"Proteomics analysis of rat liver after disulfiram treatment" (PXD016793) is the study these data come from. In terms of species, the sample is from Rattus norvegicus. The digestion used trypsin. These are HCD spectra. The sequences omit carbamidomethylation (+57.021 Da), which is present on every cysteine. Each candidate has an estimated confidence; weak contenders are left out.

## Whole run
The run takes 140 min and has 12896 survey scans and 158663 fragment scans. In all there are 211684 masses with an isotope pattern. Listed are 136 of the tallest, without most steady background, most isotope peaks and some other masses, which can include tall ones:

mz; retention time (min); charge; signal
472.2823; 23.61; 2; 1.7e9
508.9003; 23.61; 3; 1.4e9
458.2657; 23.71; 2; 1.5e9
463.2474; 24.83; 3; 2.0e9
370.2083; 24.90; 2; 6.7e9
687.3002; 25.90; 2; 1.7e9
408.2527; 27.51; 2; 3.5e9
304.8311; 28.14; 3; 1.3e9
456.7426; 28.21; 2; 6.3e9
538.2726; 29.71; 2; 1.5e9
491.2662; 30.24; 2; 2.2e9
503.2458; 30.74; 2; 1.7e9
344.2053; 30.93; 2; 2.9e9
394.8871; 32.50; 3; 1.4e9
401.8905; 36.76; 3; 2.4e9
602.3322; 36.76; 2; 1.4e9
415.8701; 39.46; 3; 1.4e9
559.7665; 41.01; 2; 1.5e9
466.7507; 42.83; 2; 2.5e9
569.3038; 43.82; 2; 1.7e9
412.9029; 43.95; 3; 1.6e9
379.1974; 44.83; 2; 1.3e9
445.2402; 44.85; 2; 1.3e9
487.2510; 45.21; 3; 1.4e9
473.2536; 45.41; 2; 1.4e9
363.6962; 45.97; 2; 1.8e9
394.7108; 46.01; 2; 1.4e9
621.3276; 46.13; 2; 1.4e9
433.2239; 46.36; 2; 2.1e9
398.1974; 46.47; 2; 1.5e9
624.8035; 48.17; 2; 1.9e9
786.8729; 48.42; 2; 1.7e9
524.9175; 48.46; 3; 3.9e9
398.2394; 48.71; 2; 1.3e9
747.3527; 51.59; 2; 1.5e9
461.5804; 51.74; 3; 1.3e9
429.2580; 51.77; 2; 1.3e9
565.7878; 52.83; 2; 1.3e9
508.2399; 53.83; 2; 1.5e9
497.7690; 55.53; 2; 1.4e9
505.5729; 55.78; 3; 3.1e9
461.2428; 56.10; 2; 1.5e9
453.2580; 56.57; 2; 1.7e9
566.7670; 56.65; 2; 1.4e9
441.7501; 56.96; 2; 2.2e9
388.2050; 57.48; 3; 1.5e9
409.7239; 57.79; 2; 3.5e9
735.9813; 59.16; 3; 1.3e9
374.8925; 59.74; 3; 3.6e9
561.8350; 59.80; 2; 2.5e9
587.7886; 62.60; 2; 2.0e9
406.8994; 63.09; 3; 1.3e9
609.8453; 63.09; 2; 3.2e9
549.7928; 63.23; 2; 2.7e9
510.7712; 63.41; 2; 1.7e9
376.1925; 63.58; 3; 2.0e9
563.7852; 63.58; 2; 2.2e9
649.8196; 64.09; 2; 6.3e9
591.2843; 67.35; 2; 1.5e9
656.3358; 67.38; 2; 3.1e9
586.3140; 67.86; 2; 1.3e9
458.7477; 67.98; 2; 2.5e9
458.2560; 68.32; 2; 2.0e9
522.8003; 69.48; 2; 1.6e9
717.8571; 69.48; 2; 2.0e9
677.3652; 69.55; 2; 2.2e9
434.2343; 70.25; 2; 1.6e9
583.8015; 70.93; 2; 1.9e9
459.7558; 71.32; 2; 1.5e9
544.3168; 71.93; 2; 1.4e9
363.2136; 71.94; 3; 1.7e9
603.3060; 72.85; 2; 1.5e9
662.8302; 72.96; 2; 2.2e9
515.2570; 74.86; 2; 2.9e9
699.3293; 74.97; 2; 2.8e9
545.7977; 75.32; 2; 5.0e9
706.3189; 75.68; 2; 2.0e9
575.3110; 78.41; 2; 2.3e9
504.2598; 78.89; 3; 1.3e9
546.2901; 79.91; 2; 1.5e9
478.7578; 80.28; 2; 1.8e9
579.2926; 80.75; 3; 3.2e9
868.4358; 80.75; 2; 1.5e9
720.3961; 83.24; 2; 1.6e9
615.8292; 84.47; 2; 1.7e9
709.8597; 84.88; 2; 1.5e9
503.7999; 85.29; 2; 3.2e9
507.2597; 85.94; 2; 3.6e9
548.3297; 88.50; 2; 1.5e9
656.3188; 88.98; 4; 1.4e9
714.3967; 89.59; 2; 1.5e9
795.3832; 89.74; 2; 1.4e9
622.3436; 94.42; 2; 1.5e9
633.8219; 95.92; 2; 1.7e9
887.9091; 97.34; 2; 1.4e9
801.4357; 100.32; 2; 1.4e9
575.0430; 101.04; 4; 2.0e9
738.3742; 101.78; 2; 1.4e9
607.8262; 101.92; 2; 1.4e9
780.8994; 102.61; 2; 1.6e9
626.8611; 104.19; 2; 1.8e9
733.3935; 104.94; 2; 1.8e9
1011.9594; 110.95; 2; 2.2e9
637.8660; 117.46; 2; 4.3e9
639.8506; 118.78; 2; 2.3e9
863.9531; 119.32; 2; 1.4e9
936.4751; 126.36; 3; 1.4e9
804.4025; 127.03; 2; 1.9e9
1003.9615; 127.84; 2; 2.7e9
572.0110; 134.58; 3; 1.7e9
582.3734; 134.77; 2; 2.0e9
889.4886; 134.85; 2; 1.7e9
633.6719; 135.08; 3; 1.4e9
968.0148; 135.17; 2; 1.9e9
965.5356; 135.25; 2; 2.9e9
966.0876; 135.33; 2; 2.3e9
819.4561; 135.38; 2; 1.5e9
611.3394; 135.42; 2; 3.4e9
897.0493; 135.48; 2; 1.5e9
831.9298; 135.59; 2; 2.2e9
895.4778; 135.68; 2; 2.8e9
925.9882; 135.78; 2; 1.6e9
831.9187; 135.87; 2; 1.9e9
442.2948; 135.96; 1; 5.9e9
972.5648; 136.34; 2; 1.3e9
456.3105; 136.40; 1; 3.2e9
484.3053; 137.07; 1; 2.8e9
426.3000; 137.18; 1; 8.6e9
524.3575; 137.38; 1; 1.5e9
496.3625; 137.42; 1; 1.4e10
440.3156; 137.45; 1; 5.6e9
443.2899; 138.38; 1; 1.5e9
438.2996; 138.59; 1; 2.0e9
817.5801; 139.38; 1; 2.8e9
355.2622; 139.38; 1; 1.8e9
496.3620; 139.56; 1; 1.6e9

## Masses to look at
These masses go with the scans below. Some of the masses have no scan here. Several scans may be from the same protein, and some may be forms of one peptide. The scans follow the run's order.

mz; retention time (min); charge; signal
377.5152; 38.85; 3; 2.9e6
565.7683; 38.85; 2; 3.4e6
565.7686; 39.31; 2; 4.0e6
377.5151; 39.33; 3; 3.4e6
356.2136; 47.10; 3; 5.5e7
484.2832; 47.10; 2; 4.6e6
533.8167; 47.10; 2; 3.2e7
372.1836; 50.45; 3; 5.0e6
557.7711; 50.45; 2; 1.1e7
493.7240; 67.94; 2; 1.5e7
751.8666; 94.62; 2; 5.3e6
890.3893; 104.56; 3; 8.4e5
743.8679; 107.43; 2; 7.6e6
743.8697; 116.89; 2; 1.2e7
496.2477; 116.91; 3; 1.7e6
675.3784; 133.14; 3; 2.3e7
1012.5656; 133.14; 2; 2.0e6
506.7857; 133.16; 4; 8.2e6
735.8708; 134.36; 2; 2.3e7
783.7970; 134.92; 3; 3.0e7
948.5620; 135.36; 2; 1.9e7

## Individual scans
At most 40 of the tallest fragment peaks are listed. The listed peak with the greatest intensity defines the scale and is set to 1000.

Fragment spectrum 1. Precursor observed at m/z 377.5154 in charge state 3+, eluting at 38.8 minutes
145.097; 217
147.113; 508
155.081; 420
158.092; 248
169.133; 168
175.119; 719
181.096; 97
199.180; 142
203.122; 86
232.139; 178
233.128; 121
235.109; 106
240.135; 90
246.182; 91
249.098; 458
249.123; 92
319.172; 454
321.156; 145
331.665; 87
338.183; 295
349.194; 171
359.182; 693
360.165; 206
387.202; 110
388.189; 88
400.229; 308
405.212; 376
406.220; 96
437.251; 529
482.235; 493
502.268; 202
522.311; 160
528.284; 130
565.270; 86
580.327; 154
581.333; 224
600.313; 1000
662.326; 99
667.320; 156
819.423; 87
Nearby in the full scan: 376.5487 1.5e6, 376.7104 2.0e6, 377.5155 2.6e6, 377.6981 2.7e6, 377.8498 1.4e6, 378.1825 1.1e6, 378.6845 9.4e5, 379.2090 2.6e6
Marked peaks: 175.119: y1 +R; 232.139: y2 +G; 319.172: y3 +S; 482.235: y4 +Y; 405.212: b3 +KEF; 502.268: b4 +P; 158.092: y1-NH3; 565.270: y5-CH4SO; 662.326: y6-CH4SO; 240.135: b2-H2O; 387.202: b3-H2O; 388.189: b3-NH3
Assignment: KEFPM[Oxidation]YSGR
Estimated probability: 99%
Protein: All-trans-retinol 13,14-reductase (Retsat, Q8VHE9)

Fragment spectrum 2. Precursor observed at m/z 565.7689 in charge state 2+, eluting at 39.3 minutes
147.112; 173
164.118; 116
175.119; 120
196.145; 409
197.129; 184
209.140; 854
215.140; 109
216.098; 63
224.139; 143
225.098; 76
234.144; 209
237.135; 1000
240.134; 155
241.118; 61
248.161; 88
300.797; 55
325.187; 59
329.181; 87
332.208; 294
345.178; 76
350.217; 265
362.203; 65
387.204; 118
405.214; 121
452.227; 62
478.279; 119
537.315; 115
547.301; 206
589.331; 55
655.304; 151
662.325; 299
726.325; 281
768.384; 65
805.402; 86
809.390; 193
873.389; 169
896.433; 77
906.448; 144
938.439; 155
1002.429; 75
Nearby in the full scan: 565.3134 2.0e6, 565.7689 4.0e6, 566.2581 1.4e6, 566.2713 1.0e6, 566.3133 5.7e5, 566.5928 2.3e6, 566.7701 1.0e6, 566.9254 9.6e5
Marked peaks: 175.119: y1 +R; 726.325: y6; 873.389: y7 +F; 1002.429: y8 +E; 405.214: b3 +KEF; 662.325: y6-CH4SO; 809.390: y7-CH4SO; 938.439: y8-CH4SO; 240.134: b2-H2O; 241.118: b2-NH3; 387.204: b3-H2O
Assignment: KEFPM[Oxidation]YSGR
Estimated probability: 99%
Protein: All-trans-retinol 13,14-reductase (Retsat, Q8VHE9)

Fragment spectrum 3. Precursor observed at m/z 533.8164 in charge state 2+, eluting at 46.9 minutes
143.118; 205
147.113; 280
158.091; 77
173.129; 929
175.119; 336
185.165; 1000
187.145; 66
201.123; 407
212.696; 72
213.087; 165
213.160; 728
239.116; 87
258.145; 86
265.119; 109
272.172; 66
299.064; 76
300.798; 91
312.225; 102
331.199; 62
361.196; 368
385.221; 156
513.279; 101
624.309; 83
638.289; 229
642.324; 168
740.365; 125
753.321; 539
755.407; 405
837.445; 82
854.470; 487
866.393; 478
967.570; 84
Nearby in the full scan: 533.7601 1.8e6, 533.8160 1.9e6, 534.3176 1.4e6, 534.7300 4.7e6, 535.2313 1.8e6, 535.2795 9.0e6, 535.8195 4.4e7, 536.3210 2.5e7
Marked peaks: 147.113: y1 +K; 385.221: y3 +HT; 513.279: y4 +Q; 642.324: y5 +E; 755.407: y6 +L; 854.470: y7 +V; 967.570: y8 +L; 213.160: b2 +VL; 312.225: b3 +V; 624.309: y5-H2O; 837.445: y7-NH3; 185.165: a2; 239.116: int. HT
Assignment: VLVLEQHTK
Estimated probability: 99%
Protein: All-trans-retinol 13,14-reductase (Retsat, Q8VHE9)

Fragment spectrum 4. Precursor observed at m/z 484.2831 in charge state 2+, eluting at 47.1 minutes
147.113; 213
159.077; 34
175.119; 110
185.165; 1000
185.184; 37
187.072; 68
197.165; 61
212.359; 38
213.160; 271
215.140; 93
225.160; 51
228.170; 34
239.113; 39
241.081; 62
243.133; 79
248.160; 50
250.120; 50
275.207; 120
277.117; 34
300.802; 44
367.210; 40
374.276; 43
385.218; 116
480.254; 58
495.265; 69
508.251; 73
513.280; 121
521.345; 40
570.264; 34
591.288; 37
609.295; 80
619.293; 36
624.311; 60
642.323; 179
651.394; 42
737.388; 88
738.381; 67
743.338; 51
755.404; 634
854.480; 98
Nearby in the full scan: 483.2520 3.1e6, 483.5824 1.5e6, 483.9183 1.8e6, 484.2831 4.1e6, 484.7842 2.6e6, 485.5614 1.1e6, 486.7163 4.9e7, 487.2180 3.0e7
Relative to scan 3, this peptide measures about 99.07 Da lighter. The two peak together, so the shorter may have broken off the longer in the ion source. Shared peaks include scan 3's y1, y3, y4, y5, y6 and y7. Moved by the same mass: that scan's b3 to 213.160 (b2 here).
Marked peaks: 147.113: y1 +K; 248.160: y2 +T; 385.218: y3 +H; 513.280: y4 +Q; 642.323: y5 +E; 755.404: y6 +L; 854.480: y7 +V; 213.160: b2 +LV; 367.210: y3-H2O; 495.265: y4-H2O; 624.311: y5-H2O; 737.388: y6-H2O; 738.381: y6-NH3; 185.165: a2; 215.140: int. LE-CO; 239.113: int. HT; 243.133: int. LE; 508.251: int. LEQH
Assignment: LVLEQHTK
Estimated probability: 99%
Protein: All-trans-retinol 13,14-reductase (Retsat, Q8VHE9)

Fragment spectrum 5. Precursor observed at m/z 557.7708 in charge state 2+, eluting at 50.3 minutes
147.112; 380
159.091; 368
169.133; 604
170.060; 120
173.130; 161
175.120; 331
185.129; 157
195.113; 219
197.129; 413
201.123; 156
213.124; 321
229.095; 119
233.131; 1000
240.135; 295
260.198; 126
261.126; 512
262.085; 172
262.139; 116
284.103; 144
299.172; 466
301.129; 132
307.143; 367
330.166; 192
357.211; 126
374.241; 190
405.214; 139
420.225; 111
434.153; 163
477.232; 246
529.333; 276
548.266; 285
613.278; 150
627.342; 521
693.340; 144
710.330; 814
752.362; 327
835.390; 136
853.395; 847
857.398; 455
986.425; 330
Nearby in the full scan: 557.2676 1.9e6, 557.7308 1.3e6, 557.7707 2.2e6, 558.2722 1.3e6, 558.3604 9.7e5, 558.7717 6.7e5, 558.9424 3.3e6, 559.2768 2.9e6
Compared with scan 2, the neutral mass is about 16.00 Da lighter. The peaks in common include that scan's b3 and y1. Shifted by that mass: scan 2's y6 to 710.330, y7 to 857.398.
Marked peaks: 175.120: y1 +R; 613.278: y5; 307.143: y5++; 710.330: y6 +P; 857.398: y7 +F; 405.214: b3 +KEF; 240.135: b2-H2O
Assignment: KEFPMYSGR
Estimated probability: 99%
Protein: All-trans-retinol 13,14-reductase (Retsat, Q8VHE9)

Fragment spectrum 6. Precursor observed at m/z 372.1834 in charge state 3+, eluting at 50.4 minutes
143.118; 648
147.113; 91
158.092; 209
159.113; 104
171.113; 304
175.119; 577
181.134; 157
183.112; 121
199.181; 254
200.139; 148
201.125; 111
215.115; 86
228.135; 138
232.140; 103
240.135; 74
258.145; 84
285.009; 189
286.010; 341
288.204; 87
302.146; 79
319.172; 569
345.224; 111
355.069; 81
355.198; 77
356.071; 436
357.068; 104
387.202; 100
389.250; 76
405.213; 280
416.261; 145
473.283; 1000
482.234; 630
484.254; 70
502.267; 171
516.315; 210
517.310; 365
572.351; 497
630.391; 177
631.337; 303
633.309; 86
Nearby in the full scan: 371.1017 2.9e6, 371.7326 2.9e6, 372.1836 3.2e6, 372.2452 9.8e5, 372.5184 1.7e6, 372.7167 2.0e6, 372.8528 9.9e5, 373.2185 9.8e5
Relative to scan 1, the neutral mass is about 16.00 Da lighter. Recurring here: that scan's b3, b4, y1, y2, y3 and y4.
Marked peaks: 175.119: y1 +R; 232.140: y2 +G; 319.172: y3 +S; 482.234: y4 +Y; 258.145: b2 +KE; 405.213: b3 +F; 502.267: b4 +P; 633.309: b5 +M; 158.092: y1-NH3; 215.115: y2-NH3; 302.146: y3-NH3; 240.135: b2-H2O; 387.202: b3-H2O; 484.254: b4-H2O
Assignment: KEFPMYSGR
Estimated probability: 99%
Protein: All-trans-retinol 13,14-reductase (Retsat, Q8VHE9)

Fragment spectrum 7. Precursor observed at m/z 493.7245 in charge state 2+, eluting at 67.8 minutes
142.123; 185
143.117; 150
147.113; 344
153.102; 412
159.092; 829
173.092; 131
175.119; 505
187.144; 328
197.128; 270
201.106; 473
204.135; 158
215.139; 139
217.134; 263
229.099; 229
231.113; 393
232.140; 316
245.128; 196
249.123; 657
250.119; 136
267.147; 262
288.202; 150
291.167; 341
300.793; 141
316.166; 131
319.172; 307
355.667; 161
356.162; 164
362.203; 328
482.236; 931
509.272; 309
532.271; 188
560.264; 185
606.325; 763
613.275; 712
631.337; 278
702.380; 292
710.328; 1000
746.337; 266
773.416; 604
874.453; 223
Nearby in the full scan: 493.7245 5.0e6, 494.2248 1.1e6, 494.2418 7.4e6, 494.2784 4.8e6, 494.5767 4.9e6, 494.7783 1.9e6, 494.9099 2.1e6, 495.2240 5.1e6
Relative to scan 5, the neutral mass is about 128.09 Da lighter. Recurring here: that scan's y1, y5 and y6.
Marked peaks: 175.119: y1 +R; 232.140: y2 +G; 319.172: y3 +S; 482.236: y4 +Y; 613.275: y5 +M; 710.328: y6 +P; 355.667: y6++; 356.162: b3-H2O; 249.123: a2
Assignment: EFPMYSGR
Estimated probability: 99%
Protein: All-trans-retinol 13,14-reductase (Retsat, Q8VHE9)
Probable second peptide in the scan: LTAAVDELR/2 at m/z 494.28, with 215.139: b2; 288.202: y2; 532.271: y4; 631.337: y5; 702.380: y6; 773.416: y7

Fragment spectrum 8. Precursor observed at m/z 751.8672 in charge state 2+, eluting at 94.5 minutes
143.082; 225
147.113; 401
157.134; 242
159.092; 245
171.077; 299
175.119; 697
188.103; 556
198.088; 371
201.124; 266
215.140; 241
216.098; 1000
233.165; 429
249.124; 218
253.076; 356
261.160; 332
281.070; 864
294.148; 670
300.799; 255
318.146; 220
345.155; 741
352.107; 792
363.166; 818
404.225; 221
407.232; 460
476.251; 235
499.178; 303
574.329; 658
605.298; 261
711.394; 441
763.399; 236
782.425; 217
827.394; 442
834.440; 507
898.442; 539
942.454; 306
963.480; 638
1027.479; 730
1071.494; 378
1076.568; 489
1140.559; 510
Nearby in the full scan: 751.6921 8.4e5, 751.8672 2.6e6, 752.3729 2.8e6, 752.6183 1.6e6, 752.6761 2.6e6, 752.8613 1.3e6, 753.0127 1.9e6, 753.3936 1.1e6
Marked peaks: 147.113: y1 +K; 294.148: y2 +M[Oxidation]; 407.232: y3 +I; 827.394: y7; 898.442: y8 +A; 1027.479: y9 +E; 1140.559: y10 +L; 216.098: b2 +NT; 363.166: b3 +F; 476.251: b4 +L; 605.298: b5 +E; 763.399: y7-CH4SO; 834.440: y8-CH4SO; 963.480: y9-CH4SO; 1076.568: y10-CH4SO; 198.088: b2-H2O; 345.155: b3-H2O; 188.103: a2; 233.165: int. FL-CO; 249.124: int. TF; 261.160: int. FL
Assignment: NTFLEASM[Oxidation]SVIM[Oxidation]K
Estimated probability: 99%
Protein: a variant or close relative of All-trans-retinol 13,14-reductase (Retsat, Q8VHE9)

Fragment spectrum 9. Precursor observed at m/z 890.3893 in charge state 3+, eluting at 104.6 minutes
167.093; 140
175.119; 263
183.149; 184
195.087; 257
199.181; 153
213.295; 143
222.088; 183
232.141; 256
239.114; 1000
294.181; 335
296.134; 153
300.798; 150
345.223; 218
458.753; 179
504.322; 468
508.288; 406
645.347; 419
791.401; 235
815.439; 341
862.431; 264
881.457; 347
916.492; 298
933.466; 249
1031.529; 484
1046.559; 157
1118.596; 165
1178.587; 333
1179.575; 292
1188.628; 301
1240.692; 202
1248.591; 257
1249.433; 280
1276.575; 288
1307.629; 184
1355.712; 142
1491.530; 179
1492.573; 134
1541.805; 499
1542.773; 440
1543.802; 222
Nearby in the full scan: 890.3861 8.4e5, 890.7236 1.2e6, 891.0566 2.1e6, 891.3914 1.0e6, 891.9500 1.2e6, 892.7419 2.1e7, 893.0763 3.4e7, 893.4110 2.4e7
Marked peaks: 175.119: y1 +R; 232.141: y2 +G; 345.223: y3 +I; 508.288: y4 +Y; 645.347: y5 +H; 815.439: y7 +GI; 916.492: y8 +T; 458.753: y8++; 1031.529: y9 +D; 1178.587: y10 +F; 1307.629: y11 +E; 1249.433: b12
Assignment: AGGCCHTFGEN[Deamidated]GLEFDTGIHYIGR
Estimated probability: 70%
Protein: All-trans-retinol 13,14-reductase (Retsat, Q8VHE9), if the peptide is right

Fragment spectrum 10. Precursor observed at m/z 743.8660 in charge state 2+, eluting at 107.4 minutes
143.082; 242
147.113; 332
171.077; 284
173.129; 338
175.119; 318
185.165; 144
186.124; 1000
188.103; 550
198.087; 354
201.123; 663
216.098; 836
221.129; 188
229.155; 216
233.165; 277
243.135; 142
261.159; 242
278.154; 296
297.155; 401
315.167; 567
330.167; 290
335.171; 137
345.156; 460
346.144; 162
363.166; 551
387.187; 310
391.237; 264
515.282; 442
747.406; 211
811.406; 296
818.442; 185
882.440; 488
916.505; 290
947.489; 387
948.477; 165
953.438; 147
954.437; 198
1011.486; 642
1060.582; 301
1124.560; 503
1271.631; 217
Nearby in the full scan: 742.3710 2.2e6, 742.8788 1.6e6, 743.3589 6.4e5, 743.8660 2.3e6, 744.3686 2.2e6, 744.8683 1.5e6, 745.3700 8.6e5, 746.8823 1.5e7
Compared with scan 8, the neutral mass is about 16.00 Da lighter. Shared peaks include scan 8's b2, b3 and y1. Shifted by that mass: that scan's y2 to 278.154, y3 to 391.237, y7 to 811.406, y8 to 882.440, y9 to 1011.486.
Marked peaks: 147.113: y1 +K; 278.154: y2 +M; 391.237: y3 +I; 811.406: y7; 882.440: y8 +A; 1011.486: y9 +E; 1124.560: y10 +L; 1271.631: y11 +F; 216.098: b2 +NT; 363.166: b3 +F; 747.406: y7-CH4SO; 818.442: y8-CH4SO; 947.489: y9-CH4SO; 198.087: b2-H2O; 345.156: b3-H2O; 346.144: b3-NH3; 188.103: a2; 335.171: a3; 233.165: int. FL-CO; 243.135: int. LE; 261.159: int. FL
Assignment: NTFLEASM[Oxidation]SVIMK
Estimated probability: 99%
Protein: a variant or close relative of All-trans-retinol 13,14-reductase (Retsat, Q8VHE9)

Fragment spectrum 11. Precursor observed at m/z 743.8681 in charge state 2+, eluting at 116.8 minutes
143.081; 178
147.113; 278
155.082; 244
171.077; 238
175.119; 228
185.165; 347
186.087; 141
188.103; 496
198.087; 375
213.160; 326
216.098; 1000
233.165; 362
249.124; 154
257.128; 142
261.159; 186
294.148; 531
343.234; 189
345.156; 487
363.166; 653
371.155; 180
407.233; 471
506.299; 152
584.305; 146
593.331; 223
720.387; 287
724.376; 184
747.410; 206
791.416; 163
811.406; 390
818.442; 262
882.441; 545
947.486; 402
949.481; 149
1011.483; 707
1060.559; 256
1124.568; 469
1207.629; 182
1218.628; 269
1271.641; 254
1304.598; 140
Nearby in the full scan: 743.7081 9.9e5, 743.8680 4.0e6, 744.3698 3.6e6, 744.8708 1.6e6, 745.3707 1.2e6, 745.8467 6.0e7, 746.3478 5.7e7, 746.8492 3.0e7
The same precursor as scan 10, but 9 min later. A modification may sit on another residue here, which would move the fragments between the two sites. Shared peaks include that scan's b2, b3, y1, y7, y8, y9, y10 and y11.
Marked peaks: 147.113: y1 +K; 294.148: y2 +M[Oxidation]; 407.233: y3 +I; 506.299: y4 +V; 593.331: y5 +S; 724.376: y6 +M; 811.406: y7 +S; 882.441: y8 +A; 1011.483: y9 +E; 1124.568: y10 +L; 1271.641: y11 +F; 216.098: b2 +NT; 363.166: b3 +F; 343.234: y3-CH4SO; 747.410: y7-CH4SO; 818.442: y8-CH4SO; 947.486: y9-CH4SO; 198.087: b2-H2O; 345.156: b3-H2O; 188.103: a2; 185.165: int. VI-CO; 213.160: int. VI; 233.165: int. FL-CO; 249.124: int. TF; 261.159: int. FL
Assignment: NTFLEASMSVIM[Oxidation]K
Estimated probability: 99%
Protein: a variant or close relative of All-trans-retinol 13,14-reductase (Retsat, Q8VHE9)

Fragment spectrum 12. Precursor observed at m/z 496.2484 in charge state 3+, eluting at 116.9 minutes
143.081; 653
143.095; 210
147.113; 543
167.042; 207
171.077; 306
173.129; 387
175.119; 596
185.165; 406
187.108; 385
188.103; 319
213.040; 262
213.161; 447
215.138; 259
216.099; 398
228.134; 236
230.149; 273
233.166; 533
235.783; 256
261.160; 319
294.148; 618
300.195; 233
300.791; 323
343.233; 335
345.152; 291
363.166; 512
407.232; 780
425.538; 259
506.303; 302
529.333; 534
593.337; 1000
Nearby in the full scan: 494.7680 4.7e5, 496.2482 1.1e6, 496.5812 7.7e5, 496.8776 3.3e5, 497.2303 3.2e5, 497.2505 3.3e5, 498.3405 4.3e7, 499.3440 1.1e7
The same neutral mass as scan 11, in a different charge state and at about the same time. Recurring here: that scan's b2, b3, y1, y2, y3, y4 and y5.
Marked peaks: 147.113: y1 +K; 294.148: y2 +M[Oxidation]; 407.232: y3 +I; 506.303: y4 +V; 593.337: y5 +S; 216.099: b2 +NT; 363.166: b3 +F; 230.149: y2-CH4SO; 343.233: y3-CH4SO; 529.333: y5-CH4SO; 345.152: b3-H2O; 188.103: a2
Assignment: NTFLEASMSVIM[Oxidation]K
Estimated probability: 99%
Protein: a variant or close relative of All-trans-retinol 13,14-reductase (Retsat, Q8VHE9)

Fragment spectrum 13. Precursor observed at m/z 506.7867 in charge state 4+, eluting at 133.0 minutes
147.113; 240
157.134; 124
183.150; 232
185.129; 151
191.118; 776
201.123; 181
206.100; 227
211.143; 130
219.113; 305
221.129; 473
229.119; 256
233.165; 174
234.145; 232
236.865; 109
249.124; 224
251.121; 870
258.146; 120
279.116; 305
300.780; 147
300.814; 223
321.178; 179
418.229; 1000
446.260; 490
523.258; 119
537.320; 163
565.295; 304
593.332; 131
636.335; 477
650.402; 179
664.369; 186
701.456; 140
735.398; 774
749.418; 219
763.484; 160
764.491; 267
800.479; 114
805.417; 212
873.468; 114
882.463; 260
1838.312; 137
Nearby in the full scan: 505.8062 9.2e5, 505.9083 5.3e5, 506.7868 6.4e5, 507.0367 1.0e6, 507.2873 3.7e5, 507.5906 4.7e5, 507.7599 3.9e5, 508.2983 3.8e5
Marked peaks: 147.113: y1 +K; 234.145: y2 +S; 321.178: y3 +S; 418.229: y4 +P; 565.295: y5 +F; 636.335: y6 +A; 749.418: y7 +I; 258.146: b2 +EK; 805.417: b7
Assignment: EKAPEHIPLLFIAFPSSK
Estimated probability: 99%
Protein: a variant or close relative of All-trans-retinol 13,14-reductase (Retsat, Q8VHE9)

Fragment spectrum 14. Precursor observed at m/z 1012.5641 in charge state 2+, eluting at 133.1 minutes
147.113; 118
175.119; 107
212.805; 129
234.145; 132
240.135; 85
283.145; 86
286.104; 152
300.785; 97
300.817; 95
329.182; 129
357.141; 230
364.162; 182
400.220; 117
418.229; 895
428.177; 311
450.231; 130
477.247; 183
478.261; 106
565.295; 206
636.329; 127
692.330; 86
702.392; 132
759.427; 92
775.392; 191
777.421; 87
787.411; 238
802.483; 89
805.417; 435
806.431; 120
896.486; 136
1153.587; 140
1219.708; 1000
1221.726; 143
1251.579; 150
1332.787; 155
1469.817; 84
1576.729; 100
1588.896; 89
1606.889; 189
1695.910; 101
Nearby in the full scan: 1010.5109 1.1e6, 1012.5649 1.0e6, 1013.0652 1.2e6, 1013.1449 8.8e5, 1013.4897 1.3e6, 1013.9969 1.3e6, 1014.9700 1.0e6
Same neutral mass as scan 13, in a different charge state and at about the same time. The peaks in common include scan 13's b7, y1, y2, y4, y5 and y6.
Marked peaks: 147.113: y1 +K; 234.145: y2 +S; 418.229: y4 +PS; 565.295: y5 +F; 636.329: y6 +A; 896.486: y8 +FI; 1219.708: y11 +PLL; 1332.787: y12 +I; 329.182: b3 +EKA; 692.330: b6 +PEH; 805.417: b7 +I; 1606.889: b14; 400.220: y4-H2O; 240.135: b2-H2O; 787.411: b7-H2O; 1588.896: b14-H2O; 777.421: a7; 364.162: int. PEH; 477.247: int. PEHI
Assignment: EKAPEHIPLLFIAFPSSK
Estimated probability: 99%
Protein: a variant or close relative of All-trans-retinol 13,14-reductase (Retsat, Q8VHE9)

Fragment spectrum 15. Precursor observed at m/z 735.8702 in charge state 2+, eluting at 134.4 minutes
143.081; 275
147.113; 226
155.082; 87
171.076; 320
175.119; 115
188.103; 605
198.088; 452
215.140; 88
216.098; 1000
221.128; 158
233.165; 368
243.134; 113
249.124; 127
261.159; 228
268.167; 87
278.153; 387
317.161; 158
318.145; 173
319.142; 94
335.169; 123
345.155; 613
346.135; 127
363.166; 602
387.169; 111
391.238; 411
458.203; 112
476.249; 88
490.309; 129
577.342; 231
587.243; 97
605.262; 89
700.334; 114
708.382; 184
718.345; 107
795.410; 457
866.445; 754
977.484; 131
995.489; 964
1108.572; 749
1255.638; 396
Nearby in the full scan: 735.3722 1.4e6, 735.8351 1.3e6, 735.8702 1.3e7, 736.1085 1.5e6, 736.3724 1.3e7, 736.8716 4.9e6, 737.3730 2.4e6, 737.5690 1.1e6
Relative to scan 10, the neutral mass is about 15.99 Da lighter. The peaks in common include that scan's b2, b3, y1, y2 and y3. Moved by the same mass: scan 10's y7 to 795.410, y8 to 866.445, y9 to 995.489, y10 to 1108.572, y11 to 1255.638.
Marked peaks: 147.113: y1 +K; 278.153: y2 +M; 391.238: y3 +I; 490.309: y4 +V; 577.342: y5 +S; 708.382: y6 +M; 795.410: y7 +S; 866.445: y8 +A; 995.489: y9 +E; 1108.572: y10 +L; 1255.638: y11 +F; 216.098: b2 +NT; 363.166: b3 +F; 476.249: b4 +L; 977.484: y9-H2O; 198.088: b2-H2O; 345.155: b3-H2O; 346.135: b3-NH3; 188.103: a2; 335.169: a3; 215.140: int. LE-CO; 221.128: int. TF-CO; 233.165: int. FL-CO; 243.134: int. LE; 249.124: int. TF; 261.159: int. FL; 318.145: int. MSV
Assignment: NTFLEASMSVIMK
Estimated probability: 99%
Protein: a variant or close relative of All-trans-retinol 13,14-reductase (Retsat, Q8VHE9)

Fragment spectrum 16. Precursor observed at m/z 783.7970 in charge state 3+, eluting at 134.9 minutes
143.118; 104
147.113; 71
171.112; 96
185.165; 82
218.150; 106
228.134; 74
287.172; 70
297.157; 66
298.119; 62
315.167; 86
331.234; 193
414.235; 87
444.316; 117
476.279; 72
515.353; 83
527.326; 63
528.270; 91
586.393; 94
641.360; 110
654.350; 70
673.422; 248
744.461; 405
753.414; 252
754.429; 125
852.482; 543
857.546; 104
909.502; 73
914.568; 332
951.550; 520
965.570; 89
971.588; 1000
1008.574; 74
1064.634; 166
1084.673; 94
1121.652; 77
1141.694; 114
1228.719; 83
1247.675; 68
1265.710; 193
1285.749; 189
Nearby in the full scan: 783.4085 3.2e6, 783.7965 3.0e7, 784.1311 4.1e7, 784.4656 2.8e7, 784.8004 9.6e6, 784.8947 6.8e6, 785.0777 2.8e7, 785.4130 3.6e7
Marked peaks: 147.113: y1 +K; 218.150: y2 +A; 331.234: y3 +L; 444.316: y4 +I; 515.353: y5 +A; 586.393: y6 +A; 673.422: y7 +S; 744.461: y8 +A; 857.546: y9 +L; 914.568: y10 +G; 971.588: y11 +G; 1084.673: y12 +I; 1141.694: y13 +G; 1228.719: y14 +S; 1285.749: y15 +G; 753.414: b7; 852.482: b8 +V; 951.550: b9 +V; 476.279: b9++; 1064.634: b10 +I; 1121.652: b11 +G; 1265.710: b13 +SG; 909.502: b20-NH3++; 143.118: int. AV-CO; 171.112: int. AV; 228.134: int. GIG; 315.167: int. IGSG
Assignment: VPEKLDAVVIGSGIGGLASAAILAK
Estimated probability: 99%
Protein: a variant or close relative of All-trans-retinol 13,14-reductase (Retsat, Q8VHE9)

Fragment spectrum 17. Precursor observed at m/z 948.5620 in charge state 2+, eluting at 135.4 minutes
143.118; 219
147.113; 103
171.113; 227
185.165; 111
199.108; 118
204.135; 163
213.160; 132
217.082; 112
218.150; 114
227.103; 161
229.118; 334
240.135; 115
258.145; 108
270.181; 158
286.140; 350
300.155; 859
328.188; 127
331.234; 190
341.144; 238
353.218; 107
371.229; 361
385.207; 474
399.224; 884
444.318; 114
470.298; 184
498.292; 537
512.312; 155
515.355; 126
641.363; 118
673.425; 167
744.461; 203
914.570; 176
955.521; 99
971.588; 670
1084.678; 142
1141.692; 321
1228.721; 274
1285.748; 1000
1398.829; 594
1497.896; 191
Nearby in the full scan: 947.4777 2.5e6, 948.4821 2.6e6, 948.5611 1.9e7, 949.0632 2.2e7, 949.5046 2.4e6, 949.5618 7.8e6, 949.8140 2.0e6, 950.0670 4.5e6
Relative to scan 16, this peptide measures about 453.26 Da lighter. Shared peaks include that scan's y7, y8, y10, y11, y12, y13, y14 and y15. Moved by the same mass: scan 16's b7 to 300.155 (b3 here), b8 to 399.224 (b4 here), b9 to 498.292 (b5 here).
Marked peaks: 147.113: y1 +K; 218.150: y2 +A; 331.234: y3 +L; 444.318: y4 +I; 515.355: y5 +A; 673.425: y7 +SA; 744.461: y8 +A; 914.570: y10 +GL; 971.588: y11 +G; 1084.678: y12 +I; 1141.692: y13 +G; 1228.721: y14 +S; 1285.748: y15 +G; 1398.829: y16 +I; 1497.896: y17 +V; 229.118: b2 +LD; 300.155: b3 +A; 399.224: b4 +V; 498.292: b5 +V; 371.229: a4; 470.298: a5; 143.118: int. AV-CO; 171.113: int. AV; 185.165: int. VI-CO; 213.160: int. VI; 240.135: int. IGS-H2O; 258.145: int. IGS; 270.181: int. AVV; 286.140: int. DAV; 385.207: int. DAVV
Assignment: LDAVVIGSGIGGLASAAILAK
Estimated probability: 99%
Protein: a variant or close relative of All-trans-retinol 13,14-reductase (Retsat, Q8VHE9)

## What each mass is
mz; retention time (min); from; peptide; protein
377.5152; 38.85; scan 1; KEFPM[Oxidation]YSGR; Retsat
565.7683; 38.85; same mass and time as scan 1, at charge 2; KEFPM[Oxidation]YSGR; Retsat
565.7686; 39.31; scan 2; KEFPM[Oxidation]YSGR; Retsat
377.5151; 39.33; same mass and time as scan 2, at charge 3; KEFPM[Oxidation]YSGR; Retsat
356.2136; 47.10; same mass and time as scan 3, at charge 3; VLVLEQHTK; Retsat
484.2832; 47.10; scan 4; LVLEQHTK; Retsat
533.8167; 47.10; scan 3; VLVLEQHTK; Retsat
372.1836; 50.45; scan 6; KEFPMYSGR; Retsat
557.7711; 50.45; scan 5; KEFPMYSGR; Retsat
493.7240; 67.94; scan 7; EFPMYSGR; Retsat
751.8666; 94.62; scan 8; NTFLEASM[Oxidation]SVIM[Oxidation]K; a variant or close relative of Retsat
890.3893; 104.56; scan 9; AGGCCHTFGEN[Deamidated]GLEFDTGIHYIGR (uncertain); Retsat, if the peptide is right
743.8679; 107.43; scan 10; NTFLEASM[Oxidation]SVIMK; a variant or close relative of Retsat
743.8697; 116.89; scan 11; NTFLEASMSVIM[Oxidation]K; a variant or close relative of Retsat
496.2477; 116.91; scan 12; NTFLEASMSVIM[Oxidation]K; a variant or close relative of Retsat
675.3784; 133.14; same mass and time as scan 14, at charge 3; EKAPEHIPLLFIAFPSSK; a variant or close relative of Retsat
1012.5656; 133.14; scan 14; EKAPEHIPLLFIAFPSSK; a variant or close relative of Retsat
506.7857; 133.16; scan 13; EKAPEHIPLLFIAFPSSK; a variant or close relative of Retsat
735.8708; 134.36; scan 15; NTFLEASMSVIMK; a variant or close relative of Retsat
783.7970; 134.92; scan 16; VPEKLDAVVIGSGIGGLASAAILAK; a variant or close relative of Retsat
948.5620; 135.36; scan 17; LDAVVIGSGIGGLASAAILAK; a variant or close relative of Retsat

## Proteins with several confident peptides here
- Scans 1, 2, 3, 4, 5, 6, 7, 8, 10, 11, 12, 13, 14, 15, 16 and 17: 8 peptides of All-trans-retinol 13,14-reductase (Retsat, Q8VHE9) or of its close relatives. Scan 9 may belong here too.